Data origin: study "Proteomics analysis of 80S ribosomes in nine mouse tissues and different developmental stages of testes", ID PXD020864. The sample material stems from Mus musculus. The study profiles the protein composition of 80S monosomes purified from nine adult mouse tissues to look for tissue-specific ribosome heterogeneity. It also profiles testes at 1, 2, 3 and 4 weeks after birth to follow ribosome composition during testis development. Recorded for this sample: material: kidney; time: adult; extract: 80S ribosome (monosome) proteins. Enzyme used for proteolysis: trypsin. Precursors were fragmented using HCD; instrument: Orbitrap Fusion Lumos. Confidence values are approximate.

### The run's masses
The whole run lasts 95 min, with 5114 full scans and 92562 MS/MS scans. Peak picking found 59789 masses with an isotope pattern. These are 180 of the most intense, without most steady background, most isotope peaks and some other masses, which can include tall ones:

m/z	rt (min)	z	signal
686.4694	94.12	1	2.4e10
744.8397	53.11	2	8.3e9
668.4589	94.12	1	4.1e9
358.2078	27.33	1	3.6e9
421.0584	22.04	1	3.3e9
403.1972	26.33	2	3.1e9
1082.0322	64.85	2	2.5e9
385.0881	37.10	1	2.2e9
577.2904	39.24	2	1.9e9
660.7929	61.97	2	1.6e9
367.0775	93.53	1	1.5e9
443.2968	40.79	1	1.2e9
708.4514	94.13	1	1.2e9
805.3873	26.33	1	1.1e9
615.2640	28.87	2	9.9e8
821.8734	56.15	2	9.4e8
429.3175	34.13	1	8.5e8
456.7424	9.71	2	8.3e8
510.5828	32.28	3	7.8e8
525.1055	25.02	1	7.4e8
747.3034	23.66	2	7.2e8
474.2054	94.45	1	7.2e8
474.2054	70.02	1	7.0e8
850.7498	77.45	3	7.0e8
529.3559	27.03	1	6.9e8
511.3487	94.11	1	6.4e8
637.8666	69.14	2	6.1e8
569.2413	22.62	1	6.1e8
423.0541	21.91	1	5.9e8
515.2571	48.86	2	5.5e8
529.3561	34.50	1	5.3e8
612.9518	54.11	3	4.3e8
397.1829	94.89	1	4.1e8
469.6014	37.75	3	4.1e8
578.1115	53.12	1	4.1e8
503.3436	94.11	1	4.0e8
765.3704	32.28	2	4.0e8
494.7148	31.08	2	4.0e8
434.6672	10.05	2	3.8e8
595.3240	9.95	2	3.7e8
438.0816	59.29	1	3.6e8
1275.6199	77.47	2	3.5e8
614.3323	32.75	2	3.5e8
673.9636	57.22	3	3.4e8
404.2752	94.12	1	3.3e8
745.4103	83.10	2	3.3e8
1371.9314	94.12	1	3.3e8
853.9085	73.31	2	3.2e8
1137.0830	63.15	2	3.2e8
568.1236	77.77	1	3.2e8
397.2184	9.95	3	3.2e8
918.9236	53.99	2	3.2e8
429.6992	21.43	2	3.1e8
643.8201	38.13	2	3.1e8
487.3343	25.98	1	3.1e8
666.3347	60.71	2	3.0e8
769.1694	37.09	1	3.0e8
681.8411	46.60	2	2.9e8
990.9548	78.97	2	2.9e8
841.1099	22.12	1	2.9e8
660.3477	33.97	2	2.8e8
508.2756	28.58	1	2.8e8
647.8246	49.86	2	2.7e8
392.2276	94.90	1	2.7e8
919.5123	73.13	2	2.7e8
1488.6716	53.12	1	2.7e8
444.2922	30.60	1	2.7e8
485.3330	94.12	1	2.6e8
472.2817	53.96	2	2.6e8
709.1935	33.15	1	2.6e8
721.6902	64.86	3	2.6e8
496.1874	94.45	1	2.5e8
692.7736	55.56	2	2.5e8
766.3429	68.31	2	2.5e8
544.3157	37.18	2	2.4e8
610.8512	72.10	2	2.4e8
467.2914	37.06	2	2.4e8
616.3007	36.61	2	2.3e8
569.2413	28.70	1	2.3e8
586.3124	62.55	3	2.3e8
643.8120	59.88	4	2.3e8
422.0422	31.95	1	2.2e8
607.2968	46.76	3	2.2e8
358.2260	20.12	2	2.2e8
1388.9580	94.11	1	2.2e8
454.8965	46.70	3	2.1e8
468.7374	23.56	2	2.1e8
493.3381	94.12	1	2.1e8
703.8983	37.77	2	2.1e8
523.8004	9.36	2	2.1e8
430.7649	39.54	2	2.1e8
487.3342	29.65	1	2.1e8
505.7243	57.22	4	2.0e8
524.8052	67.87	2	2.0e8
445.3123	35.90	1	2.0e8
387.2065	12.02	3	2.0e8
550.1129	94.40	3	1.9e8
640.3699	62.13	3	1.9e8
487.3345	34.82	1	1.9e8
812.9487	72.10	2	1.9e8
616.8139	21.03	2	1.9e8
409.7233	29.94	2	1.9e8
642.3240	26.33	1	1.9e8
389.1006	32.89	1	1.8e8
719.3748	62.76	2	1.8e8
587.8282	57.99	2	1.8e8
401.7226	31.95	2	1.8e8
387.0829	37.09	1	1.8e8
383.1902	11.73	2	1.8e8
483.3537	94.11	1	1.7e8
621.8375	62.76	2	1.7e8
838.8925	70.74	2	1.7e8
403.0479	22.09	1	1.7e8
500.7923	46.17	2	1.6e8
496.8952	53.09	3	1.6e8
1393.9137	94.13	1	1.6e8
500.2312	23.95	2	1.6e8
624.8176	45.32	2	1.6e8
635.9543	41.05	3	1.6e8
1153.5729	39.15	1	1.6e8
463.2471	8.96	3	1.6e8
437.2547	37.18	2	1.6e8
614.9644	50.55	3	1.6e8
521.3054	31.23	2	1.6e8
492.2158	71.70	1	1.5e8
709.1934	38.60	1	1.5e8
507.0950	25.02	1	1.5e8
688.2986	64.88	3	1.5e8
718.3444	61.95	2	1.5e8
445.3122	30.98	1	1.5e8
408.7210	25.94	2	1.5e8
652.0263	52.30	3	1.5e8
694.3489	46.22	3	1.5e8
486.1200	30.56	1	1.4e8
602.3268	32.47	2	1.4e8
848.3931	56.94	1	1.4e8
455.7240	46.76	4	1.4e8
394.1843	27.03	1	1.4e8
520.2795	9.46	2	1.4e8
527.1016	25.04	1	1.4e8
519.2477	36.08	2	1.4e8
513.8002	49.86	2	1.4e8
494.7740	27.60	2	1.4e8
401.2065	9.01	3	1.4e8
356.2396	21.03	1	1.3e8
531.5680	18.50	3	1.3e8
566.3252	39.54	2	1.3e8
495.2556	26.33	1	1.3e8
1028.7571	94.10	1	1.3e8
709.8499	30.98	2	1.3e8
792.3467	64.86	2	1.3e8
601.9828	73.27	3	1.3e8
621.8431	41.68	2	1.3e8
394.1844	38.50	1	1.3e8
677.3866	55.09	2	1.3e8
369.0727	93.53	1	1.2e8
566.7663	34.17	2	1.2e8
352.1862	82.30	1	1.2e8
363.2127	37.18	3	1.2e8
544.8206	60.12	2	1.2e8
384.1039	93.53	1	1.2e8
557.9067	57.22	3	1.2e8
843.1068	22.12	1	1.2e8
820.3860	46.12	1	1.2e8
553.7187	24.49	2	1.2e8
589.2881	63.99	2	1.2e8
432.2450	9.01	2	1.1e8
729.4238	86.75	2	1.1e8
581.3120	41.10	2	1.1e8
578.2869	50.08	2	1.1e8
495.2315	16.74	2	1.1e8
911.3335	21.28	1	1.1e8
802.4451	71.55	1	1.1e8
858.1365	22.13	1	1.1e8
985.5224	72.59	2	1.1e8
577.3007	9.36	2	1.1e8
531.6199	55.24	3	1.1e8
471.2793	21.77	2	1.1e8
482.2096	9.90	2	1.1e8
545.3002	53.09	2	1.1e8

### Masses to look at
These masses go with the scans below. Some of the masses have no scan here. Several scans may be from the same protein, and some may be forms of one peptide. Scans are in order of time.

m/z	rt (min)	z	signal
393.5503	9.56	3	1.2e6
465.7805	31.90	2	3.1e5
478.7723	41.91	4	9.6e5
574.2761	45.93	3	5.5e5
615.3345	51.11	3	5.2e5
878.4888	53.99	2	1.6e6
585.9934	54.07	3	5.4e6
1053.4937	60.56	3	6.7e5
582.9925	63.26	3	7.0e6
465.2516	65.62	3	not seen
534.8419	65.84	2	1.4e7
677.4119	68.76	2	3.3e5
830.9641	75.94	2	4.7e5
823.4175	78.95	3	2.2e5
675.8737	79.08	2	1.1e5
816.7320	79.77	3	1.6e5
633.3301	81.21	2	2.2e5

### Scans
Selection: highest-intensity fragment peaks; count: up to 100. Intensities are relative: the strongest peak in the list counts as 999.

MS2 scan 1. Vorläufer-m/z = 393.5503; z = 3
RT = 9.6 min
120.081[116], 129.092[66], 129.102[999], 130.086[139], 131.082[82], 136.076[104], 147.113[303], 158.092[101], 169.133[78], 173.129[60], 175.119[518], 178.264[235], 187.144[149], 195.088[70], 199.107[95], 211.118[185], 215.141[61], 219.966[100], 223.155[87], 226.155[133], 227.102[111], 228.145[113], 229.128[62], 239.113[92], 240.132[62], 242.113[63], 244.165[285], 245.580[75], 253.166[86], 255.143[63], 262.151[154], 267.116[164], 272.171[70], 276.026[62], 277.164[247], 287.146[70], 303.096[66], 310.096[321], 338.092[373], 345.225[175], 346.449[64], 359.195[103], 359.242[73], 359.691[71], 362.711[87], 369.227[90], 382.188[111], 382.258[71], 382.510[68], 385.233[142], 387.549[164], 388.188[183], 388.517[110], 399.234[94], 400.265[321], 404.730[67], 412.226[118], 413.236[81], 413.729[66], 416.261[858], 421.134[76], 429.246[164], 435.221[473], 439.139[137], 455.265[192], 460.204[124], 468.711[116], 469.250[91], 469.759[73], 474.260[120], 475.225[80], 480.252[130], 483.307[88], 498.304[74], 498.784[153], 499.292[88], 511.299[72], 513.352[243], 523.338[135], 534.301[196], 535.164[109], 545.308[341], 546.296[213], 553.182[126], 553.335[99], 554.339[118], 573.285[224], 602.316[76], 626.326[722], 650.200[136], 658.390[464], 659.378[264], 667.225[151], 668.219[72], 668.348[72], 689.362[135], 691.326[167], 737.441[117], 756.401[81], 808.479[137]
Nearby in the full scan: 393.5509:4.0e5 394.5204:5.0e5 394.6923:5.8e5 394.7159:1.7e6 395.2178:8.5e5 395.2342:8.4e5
Possible identities:
1. ARPSVDHGLAR, 99%
Protein: 2-oxoadipate dehydrogenase complex component E1 (Dhtkd1, A2ATU0)
Peak annotations:
y1: 175.119
y3: 359.242
y4: 416.261
y5^2+: 277.164
y6: 668.348
b2: 228.145
b4: 412.226
b5: 511.299
b6: 626.326
y1-17: 158.092
y2-17: 229.128
y4-17: 399.234
b2-17: 211.118
a5: 483.307
precursor-18^3+: 387.549

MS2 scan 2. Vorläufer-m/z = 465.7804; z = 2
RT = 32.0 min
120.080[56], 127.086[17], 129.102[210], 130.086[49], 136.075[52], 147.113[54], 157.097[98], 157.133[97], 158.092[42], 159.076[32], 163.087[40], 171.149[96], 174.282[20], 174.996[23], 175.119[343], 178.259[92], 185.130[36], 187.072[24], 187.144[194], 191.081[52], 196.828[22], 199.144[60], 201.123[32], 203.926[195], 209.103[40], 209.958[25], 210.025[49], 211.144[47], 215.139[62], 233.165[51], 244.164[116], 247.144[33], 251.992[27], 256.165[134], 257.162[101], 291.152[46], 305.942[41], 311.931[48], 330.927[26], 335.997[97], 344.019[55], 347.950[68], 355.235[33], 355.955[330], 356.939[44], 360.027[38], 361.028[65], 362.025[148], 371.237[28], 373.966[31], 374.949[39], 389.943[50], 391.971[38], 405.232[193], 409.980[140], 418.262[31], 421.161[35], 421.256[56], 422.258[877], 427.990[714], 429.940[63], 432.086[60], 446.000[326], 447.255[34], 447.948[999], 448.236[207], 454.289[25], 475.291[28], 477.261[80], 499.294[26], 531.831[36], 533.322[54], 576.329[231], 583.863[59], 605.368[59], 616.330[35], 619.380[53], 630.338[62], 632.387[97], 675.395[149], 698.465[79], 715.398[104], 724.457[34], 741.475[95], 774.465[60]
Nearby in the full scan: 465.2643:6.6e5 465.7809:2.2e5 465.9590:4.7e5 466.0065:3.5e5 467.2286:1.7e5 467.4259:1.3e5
Possible identities:
1. GVVVVMK(carb)R, 90%
Protein: Large ribosomal subunit protein eL28 (Rpl28, P41105)
Peak annotations:
y1: 175.119
y3: 477.261
y4: 576.329
y5: 675.395
y6: 774.465
b2: 157.097
b3: 256.165
b4: 355.235
y1-17: 158.092
a2: 129.102

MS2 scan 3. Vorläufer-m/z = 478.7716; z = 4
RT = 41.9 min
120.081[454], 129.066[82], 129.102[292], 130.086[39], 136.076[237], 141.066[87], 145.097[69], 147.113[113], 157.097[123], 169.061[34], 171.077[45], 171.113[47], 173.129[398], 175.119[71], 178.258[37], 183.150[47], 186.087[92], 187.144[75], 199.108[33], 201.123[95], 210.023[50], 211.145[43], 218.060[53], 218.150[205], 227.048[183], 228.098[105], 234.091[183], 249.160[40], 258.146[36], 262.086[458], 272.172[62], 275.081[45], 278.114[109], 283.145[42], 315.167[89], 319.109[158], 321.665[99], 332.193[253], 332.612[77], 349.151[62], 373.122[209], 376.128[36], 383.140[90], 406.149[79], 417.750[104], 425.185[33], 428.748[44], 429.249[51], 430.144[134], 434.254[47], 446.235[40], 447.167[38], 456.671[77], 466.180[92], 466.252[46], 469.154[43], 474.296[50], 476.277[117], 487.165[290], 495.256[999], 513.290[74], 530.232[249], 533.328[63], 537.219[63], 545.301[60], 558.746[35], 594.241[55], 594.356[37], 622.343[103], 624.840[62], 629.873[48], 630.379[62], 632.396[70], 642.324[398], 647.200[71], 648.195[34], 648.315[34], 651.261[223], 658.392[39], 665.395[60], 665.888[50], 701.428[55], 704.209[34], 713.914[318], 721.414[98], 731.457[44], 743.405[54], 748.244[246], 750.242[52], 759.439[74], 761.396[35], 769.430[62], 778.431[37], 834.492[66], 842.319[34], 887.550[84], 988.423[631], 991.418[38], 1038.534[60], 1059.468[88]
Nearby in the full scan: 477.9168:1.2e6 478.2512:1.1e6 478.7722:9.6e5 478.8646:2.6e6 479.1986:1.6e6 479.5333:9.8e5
Possible identities:
1. TVGVEPAADGKGVVVVMKR, 90%
Protein: Large ribosomal subunit protein eL28 (Rpl28, P41105)
Peak annotations:
y1: 175.119
y3: 434.254
y4: 533.328
y5: 632.396
y6: 731.457
y8: 887.550
y11^2+: 594.356
y12^2+: 629.873
y13^2+: 665.395
y14^2+: 713.914
y14^3+: 476.277
y15^2+: 778.431
b2: 201.123
b3: 258.146
y15-18^2+: 769.430
a2: 173.129
y12^2+ 13C: 630.379

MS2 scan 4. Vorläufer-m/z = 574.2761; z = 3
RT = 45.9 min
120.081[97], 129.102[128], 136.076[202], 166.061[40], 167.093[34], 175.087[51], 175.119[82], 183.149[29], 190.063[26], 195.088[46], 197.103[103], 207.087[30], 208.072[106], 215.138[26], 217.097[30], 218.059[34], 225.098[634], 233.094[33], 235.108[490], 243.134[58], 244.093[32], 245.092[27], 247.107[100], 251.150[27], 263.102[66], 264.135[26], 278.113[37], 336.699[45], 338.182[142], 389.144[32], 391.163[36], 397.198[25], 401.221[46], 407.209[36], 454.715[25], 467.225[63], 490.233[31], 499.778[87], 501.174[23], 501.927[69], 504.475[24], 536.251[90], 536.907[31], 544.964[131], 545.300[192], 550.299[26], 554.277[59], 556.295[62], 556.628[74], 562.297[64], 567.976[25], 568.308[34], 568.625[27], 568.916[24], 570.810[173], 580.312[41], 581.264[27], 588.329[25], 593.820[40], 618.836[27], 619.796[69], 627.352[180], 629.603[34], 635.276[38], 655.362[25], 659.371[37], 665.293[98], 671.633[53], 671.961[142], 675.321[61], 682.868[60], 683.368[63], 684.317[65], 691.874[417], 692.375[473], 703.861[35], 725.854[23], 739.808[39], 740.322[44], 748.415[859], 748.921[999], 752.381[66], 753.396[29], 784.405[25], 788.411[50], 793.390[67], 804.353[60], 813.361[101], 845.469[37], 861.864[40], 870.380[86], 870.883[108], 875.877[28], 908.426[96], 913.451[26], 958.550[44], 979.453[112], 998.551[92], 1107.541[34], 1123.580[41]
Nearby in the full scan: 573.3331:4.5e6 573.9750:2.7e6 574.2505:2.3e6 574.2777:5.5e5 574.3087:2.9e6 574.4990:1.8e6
Possible identities:
1. C(cam)GPGYSTPLEAMKGPR, 90%
Protein: Methanethiol oxidase (Selenbp1, P17563)
Peak annotations:
y1: 175.119
y5: 588.329
y6: 659.371
y7: 788.411
y9: 998.551
y9^2+: 499.778
y10^2+: 550.299
y11^2+: 593.820
y13^2+: 703.861
y14^2+: 752.381
y14^3+: 501.927
b2: 218.059
a2: 190.063
imm(Y): 136.076

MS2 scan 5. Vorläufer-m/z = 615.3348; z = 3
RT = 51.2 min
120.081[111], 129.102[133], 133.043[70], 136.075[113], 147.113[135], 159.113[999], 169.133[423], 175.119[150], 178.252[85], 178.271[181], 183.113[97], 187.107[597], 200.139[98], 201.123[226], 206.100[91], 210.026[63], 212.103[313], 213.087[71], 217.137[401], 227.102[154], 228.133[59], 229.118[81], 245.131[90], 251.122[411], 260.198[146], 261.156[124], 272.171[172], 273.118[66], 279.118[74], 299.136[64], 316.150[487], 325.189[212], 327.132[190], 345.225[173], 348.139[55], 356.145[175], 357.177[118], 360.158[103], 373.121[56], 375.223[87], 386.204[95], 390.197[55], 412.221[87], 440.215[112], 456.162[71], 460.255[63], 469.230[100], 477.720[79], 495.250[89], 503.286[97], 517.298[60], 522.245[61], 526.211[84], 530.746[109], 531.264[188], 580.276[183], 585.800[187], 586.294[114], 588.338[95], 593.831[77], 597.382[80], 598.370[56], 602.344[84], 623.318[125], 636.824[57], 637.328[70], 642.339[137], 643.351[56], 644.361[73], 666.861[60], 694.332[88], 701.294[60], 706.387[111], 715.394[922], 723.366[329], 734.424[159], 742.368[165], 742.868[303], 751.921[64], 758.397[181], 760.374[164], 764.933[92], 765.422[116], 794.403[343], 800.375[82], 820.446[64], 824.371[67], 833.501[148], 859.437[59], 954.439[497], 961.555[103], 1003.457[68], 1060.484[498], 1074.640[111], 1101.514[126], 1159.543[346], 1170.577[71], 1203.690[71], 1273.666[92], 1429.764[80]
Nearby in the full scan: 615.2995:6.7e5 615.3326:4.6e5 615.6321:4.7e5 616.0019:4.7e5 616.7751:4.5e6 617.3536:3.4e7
Possible identities:
1. SVEVPEELQVHSHLLK, 99%
Protein: 2-oxoadipate dehydrogenase complex component E1 (Dhtkd1, A2ATU0)
Peak annotations:
y1: 147.113
y2: 260.198
y5: 597.382
y6: 734.424
y7: 833.501
y8: 961.555
y9: 1074.640
y10: 1203.690
y10^2+: 602.344
y11^2+: 666.861
y12: 1429.764
y12^2+: 715.394
y13^2+: 764.933
b2: 187.107
b3: 316.150
y1-18: 129.102
y10-17^2+: 593.831
y12-18^2+: 706.387
y14-18^2+: 820.446
a2: 159.113
int. PEE: 356.145
int. PEEL: 469.230
Probably mixed in: IMDPNIVGNEHYDVAR (3+, m/z 614.96): y1 175.119, b2 245.131, y3 345.225, b3 360.158, y5 623.318, y6 760.374, y8 1003.457, y9 1060.484, y10 1159.543

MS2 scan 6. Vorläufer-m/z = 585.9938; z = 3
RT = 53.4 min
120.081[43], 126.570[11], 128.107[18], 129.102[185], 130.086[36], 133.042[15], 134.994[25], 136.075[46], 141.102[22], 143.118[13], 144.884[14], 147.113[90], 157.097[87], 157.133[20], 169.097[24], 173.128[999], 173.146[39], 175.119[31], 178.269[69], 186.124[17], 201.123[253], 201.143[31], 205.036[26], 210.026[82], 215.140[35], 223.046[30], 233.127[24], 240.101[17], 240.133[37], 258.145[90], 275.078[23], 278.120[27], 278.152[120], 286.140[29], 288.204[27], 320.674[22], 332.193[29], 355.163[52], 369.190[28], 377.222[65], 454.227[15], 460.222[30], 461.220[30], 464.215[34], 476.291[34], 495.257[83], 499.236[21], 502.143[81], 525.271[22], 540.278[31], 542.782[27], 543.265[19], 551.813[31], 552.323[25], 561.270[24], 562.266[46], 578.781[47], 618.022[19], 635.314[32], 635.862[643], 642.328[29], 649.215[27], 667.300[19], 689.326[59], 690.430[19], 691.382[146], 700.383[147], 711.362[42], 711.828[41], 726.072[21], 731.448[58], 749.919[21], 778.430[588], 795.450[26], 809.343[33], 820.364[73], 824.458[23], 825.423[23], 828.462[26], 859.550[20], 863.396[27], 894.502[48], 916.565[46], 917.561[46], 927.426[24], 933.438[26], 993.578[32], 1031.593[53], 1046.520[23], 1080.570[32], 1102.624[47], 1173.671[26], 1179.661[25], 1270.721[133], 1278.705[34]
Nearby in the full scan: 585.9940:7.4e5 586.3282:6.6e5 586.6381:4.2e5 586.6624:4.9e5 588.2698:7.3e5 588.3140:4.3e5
Compared with scan 3, this peptide measures about 156.10 Da lighter. The peaks in common include scan 3's b2 and b3. Moved by the same mass, divided by the ion's charge: that scan's y3 to 278.152 (y2 here), y4 to 377.222 (y3 here), y5 to 476.291 (y4 here), y8 to 731.448 (y7 here), y12^2+ to 551.813 (y11^2+ here).
Possible identities:
1. TVGVEPAADGKGVVVVMK, 99%
Protein: Large ribosomal subunit protein eL28 (Rpl28, P41105)
Peak annotations:
y1: 147.113
y2: 278.152
y3: 377.222
y4: 476.291
y7: 731.448
y8: 859.550
y9: 916.565
y10: 1031.593
y11: 1102.624
y11^2+: 551.813
y12: 1173.671
y13: 1270.721
y13^2+: 635.862
y14^2+: 700.383
y15^2+: 749.919
y16^2+: 778.430
b2: 201.123
b3: 258.145
y1-18: 129.102
y1-17: 130.086
y14-18^2+: 691.382
b3-18: 240.133
a2: 173.128
int. PA-28: 141.102
int. VG: 157.097
int. PA: 169.097
int. GK: 186.124
int. GVE: 286.140
int. PAAD: 355.163
int. PAADGK: 540.278
y9 13C: 917.561

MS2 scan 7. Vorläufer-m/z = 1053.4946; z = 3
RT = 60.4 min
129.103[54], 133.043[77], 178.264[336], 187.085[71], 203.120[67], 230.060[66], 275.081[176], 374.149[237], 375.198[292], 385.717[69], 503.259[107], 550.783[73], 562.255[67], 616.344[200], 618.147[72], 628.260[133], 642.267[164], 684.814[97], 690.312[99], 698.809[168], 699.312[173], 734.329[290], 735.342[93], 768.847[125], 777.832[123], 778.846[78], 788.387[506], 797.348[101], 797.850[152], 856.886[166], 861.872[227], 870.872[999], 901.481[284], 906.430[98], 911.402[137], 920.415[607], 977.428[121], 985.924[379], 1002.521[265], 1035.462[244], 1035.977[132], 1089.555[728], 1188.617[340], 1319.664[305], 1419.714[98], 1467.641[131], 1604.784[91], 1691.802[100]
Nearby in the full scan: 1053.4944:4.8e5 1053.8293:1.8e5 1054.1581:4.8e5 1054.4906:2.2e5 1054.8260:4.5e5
Possible identities:
1. C(cam)NVSSLHTSHC(cam)LASGEVMVSTLGDLQGNGK, 99%
Protein: Methanethiol oxidase (Selenbp1, P17563)
Peak annotations:
y4: 375.198
y5: 503.259
y6: 616.344
y8: 788.387
y9: 901.481
y10: 1002.521
y11: 1089.555
y12: 1188.617
y13: 1319.664
y16: 1604.784
y17: 1691.802
b2: 275.081
b3: 374.149
b10^2+: 562.255
b11^2+: 642.267
b12^2+: 698.809
b13: 1467.641
b13^2+: 734.329
b14^2+: 777.832
b16^2+: 870.872
b17^2+: 920.415
b18^2+: 985.924
b19^2+: 1035.462
y1-18: 129.103
b14-18^2+: 768.847
b15-18^2+: 797.348
b15-17^2+: 797.850
b16-18^2+: 861.872
b17-18^2+: 911.402
b18-17^2+: 977.428
a1: 133.043
b12^2+ 13C: 699.312

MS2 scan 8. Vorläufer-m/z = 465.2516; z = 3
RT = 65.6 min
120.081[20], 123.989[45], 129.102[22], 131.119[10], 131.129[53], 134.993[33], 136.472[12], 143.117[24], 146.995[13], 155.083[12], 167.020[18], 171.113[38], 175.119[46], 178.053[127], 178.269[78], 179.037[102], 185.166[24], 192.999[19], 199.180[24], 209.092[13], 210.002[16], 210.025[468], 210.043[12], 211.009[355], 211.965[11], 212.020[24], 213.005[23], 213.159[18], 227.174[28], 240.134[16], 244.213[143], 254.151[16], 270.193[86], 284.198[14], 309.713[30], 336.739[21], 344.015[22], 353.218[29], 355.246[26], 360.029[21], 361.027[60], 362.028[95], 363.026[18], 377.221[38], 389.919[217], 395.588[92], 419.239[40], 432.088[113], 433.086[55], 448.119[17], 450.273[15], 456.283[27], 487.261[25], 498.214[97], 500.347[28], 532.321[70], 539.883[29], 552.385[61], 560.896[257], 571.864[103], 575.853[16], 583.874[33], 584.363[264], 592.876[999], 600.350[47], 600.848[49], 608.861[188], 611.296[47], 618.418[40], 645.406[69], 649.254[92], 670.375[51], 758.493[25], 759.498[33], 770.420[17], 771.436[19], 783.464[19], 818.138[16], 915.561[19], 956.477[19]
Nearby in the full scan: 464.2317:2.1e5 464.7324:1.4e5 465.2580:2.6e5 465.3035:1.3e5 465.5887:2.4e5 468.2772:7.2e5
Possible identities:
1. KDVIVDLLC(cam)YR, 85%
Protein: 2-oxoadipate dehydrogenase complex component E1 (Dhtkd1, A2ATU0)
Peak annotations:
y1: 175.119
y3: 498.214
y4: 611.296
b4: 456.283
b6: 670.375
b7: 783.464

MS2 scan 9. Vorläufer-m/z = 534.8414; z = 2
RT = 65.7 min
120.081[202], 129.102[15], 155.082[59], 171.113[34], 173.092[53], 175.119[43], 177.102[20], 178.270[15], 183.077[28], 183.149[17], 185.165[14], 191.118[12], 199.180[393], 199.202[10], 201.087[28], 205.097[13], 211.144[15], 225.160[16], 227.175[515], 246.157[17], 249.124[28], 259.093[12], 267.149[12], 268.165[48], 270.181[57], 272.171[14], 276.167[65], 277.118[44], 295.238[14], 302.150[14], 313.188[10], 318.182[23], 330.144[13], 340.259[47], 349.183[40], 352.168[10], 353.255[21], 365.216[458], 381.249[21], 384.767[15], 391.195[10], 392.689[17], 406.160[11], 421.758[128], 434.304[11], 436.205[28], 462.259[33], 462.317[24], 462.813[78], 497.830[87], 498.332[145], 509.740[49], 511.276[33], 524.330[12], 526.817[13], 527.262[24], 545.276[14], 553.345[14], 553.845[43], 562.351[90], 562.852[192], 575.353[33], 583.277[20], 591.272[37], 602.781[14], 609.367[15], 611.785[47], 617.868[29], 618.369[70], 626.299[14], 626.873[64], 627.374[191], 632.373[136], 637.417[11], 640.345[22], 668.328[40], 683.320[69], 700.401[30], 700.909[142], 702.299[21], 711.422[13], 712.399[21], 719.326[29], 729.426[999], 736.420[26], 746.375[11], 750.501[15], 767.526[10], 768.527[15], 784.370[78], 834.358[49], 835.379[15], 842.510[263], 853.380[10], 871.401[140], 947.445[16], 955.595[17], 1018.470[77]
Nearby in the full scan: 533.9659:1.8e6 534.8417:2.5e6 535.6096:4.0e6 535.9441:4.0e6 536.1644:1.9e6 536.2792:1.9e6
Possible identities:
1. LILPGLISSR, 99%
Protein: Methanethiol oxidase (Selenbp1, P17563) (or a close relative)
Peak annotations:
y1: 175.119
y3: 349.183
y5: 575.353
y6: 632.373
y7: 729.426
y7^2+: 365.216
y8: 842.510
y8^2+: 421.758
y9: 955.595
b2: 227.175
b3: 340.259
y7-17: 712.399
a2: 199.180
int. PG: 155.082
int. LP-28: 183.149
int. LP: 211.144
int. LPG: 268.165
int. ILPG: 381.249
Probably mixed in: LGVLGFFSTGDQHAR (3+, m/z 535.61): b2 171.113, y2 246.157, b3 270.181, y4 511.276, y5 626.299, y6 683.320, y7 784.370, y8 871.401, y9 1018.470

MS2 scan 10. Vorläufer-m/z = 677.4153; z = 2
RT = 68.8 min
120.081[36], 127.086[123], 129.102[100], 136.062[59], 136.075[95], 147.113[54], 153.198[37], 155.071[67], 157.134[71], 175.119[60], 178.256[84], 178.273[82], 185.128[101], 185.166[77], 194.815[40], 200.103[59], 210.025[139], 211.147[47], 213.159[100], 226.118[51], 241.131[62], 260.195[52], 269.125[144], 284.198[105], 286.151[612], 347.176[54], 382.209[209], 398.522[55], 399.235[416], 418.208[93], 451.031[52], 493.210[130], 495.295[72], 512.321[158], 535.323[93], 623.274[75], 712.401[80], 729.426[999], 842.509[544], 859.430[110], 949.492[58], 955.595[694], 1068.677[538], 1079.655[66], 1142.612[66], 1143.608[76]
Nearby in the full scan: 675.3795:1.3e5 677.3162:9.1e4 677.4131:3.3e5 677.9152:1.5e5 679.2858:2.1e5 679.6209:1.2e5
Possible identities:
1. NK(carb)LILPGLISSR, 25%
2. (carb)-NKLILPGLISSR, 15%
Positional isomers that this scan does not fully resolve.
Protein: Methanethiol oxidase (Selenbp1, P17563) (or a close relative), if the peptide is right
Peak annotations for the first candidate:
y1: 175.119
y7: 729.426
y8: 842.509
y9: 955.595
y10: 1068.677
b2: 286.151
b3: 399.235
b4: 512.321
y7-17: 712.401
b2-17: 269.125
b3-17: 382.209
b4-17: 495.295
int. GLI: 284.198

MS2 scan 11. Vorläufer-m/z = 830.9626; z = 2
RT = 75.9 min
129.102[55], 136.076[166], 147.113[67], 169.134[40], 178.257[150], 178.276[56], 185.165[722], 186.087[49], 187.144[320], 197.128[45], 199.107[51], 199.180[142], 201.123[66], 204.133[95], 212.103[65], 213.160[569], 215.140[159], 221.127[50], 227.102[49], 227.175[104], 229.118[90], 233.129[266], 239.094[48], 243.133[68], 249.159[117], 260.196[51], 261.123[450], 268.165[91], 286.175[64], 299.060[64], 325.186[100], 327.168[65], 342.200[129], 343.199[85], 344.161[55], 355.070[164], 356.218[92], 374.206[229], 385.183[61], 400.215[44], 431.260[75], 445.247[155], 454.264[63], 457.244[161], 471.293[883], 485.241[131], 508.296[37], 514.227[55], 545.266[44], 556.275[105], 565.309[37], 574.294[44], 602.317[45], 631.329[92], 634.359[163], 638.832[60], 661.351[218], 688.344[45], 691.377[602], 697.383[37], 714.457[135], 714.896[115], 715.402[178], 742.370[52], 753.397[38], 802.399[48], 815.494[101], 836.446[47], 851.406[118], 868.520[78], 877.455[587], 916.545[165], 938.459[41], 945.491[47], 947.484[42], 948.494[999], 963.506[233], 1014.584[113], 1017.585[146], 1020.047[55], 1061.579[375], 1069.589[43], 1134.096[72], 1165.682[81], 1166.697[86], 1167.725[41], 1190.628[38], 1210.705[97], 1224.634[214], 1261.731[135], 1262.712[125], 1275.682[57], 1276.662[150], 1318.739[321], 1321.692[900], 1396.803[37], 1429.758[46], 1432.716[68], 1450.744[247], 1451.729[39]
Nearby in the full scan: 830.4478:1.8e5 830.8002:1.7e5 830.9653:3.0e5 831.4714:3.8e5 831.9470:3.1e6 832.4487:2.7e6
Possible identities:
1. TLQGPFTTTGLLNLGK, 90%
Protein: 2-oxoadipate dehydrogenase complex component E1 (Dhtkd1, A2ATU0)
Peak annotations:
y1: 147.113
y2: 204.133
y4: 431.260
y7: 714.457
y8: 815.494
y9: 916.545
y10: 1017.585
y12: 1261.731
y13: 1318.739
b2: 215.140
b3: 343.199
b4: 400.215
b9: 947.484
y1-18: 129.102
y14-17: 1429.758
y14-18^2+: 714.896
b2-18: 197.128
b3-18: 325.186
a2: 187.144
Probably mixed in: IVEPYIAWGYPNLK (2+, m/z 831.95): b2 213.160, y2 260.196, b3 342.200, y4 471.293, b5 602.317, y5 634.359, y6 691.377, b6 715.402, y7 877.455, y8 948.494, y9 1061.579, y10 1224.634, y11 1321.692, y12 1450.744

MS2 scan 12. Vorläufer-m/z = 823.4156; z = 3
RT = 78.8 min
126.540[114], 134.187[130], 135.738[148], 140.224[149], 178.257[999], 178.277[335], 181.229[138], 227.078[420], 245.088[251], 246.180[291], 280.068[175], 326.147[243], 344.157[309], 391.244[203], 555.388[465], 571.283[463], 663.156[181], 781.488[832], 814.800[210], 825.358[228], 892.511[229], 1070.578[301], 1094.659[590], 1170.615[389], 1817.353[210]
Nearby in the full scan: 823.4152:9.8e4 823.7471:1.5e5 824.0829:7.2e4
Possible identities:
1. (carb)-GGSVQVLEDQELTC(cam)QPEPLVVK, 40%
Protein: Methanethiol oxidase (Selenbp1, P17563) (or a close relative), if the peptide is right
Peak annotations:
y2: 246.180
y5: 555.388
y7: 781.488
y7^2+: 391.244
y10: 1170.615
b3: 245.088
b4: 344.157
b6: 571.283
y8-17: 892.511
b3-18: 227.078
b4-18: 326.147

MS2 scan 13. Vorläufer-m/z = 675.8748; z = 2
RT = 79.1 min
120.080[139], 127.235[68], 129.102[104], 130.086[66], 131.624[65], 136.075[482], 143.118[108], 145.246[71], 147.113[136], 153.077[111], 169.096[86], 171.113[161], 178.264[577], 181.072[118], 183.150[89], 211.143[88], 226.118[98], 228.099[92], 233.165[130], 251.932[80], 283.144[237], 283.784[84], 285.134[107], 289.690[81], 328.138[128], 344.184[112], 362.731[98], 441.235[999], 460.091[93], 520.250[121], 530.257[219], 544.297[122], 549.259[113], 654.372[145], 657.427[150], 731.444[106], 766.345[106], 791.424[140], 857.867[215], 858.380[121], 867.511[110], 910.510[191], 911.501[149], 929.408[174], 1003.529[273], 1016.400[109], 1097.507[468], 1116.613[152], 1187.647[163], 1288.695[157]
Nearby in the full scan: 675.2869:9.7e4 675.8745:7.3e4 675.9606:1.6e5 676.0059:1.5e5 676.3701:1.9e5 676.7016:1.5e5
Possible identities: no reliable match

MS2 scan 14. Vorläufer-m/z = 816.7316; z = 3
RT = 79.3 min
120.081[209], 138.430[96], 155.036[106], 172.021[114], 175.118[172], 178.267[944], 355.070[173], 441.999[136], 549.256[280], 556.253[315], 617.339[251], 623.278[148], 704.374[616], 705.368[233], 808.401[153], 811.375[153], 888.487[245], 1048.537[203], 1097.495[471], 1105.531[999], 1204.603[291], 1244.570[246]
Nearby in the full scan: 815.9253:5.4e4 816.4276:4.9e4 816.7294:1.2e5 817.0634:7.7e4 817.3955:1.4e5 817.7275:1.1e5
Possible identities:
1. (carb)-FLHDPSATQGFVGC(cam)ALSSNIQR, 35%
Protein: Methanethiol oxidase (Selenbp1, P17563) (or a close relative), if the peptide is right
Peak annotations:
y1: 175.118
y5: 617.339
y6: 704.374
y8: 888.487
y9: 1048.537
y10: 1105.531
y11: 1204.603
b4: 556.253
b7: 811.375
b10: 1097.495
b10^2+: 549.256
b11: 1244.570
imm(F): 120.081

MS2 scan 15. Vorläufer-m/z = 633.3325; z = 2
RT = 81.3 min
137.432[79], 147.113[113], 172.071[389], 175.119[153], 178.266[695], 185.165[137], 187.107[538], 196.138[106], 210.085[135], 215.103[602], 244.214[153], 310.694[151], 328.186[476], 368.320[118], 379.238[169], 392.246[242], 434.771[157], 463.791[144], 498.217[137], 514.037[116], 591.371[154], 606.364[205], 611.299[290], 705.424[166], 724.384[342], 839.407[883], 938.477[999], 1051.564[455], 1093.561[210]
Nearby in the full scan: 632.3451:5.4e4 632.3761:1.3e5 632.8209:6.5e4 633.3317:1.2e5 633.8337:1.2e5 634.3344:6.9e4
Compared with scan 8, the neutral mass is about 128.08 Da lighter. Recurring here: scan 8's y1, y3 and y4.
Possible identities:
1. DVIVDLLC(cam)YR, 99%
Protein: 2-oxoadipate dehydrogenase complex component E1 (Dhtkd1, A2ATU0)
Peak annotations:
y1: 175.119
y3: 498.217
y4: 611.299
y5: 724.384
y6: 839.407
y7: 938.477
y8: 1051.564
b2: 215.103
b3: 328.186
a2: 187.107

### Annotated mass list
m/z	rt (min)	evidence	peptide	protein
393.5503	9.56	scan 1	ARPSVDHGLAR	Dhtkd1
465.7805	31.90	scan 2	GVVVVMK(carb)R	Rpl28
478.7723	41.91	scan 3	TVGVEPAADGKGVVVVMKR	Rpl28
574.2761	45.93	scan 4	C(cam)GPGYSTPLEAMKGPR	Selenbp1
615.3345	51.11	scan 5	SVEVPEELQVHSHLLK	Dhtkd1
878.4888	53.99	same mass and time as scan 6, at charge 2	TVGVEPAADGKGVVVVMK	Rpl28
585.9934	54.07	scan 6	TVGVEPAADGKGVVVVMK	Rpl28
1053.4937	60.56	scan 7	C(cam)NVSSLHTSHC(cam)LASGEVMVSTLGDLQGNGK	Selenbp1
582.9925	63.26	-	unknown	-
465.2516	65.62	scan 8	KDVIVDLLC(cam)YR	Dhtkd1
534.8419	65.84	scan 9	LILPGLISSR	Selenbp1 (or a close relative)
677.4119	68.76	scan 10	NK(carb)LILPGLISSR (only a guess)	Selenbp1 (or a close relative), if the peptide is right
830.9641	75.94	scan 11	TLQGPFTTTGLLNLGK	Dhtkd1
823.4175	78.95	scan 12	(carb)-GGSVQVLEDQELTC(cam)QPEPLVVK (only a guess)	Selenbp1 (or a close relative), if the peptide is right
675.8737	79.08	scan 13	unknown	-
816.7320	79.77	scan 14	(carb)-FLHDPSATQGFVGC(cam)ALSSNIQR (only a guess)	Selenbp1 (or a close relative), if the peptide is right
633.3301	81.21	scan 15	DVIVDLLC(cam)YR	Dhtkd1

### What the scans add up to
- Scans 1, 5, 8, 11 and 15: 5 peptides of 2-oxoadipate dehydrogenase complex component E1 (Dhtkd1, A2ATU0). These scans cover residues 49-59, 96-111, 422-432 and 539-554 of its 921 residues.
- Scans 2, 3 and 6: 3 peptides of Large ribosomal subunit protein eL28 (Rpl28, P41105). These scans cover residues 48-66 of its 137 residues.
- Scans 4, 7 and 9: 3 peptides of Methanethiol oxidase (Selenbp1, P17563). These scans cover residues 8-23, 94-103 and 131-160 of its 472 residues. 1 of the peptides could also come from a close relative. Scans 10, 12 and 14 may belong here too.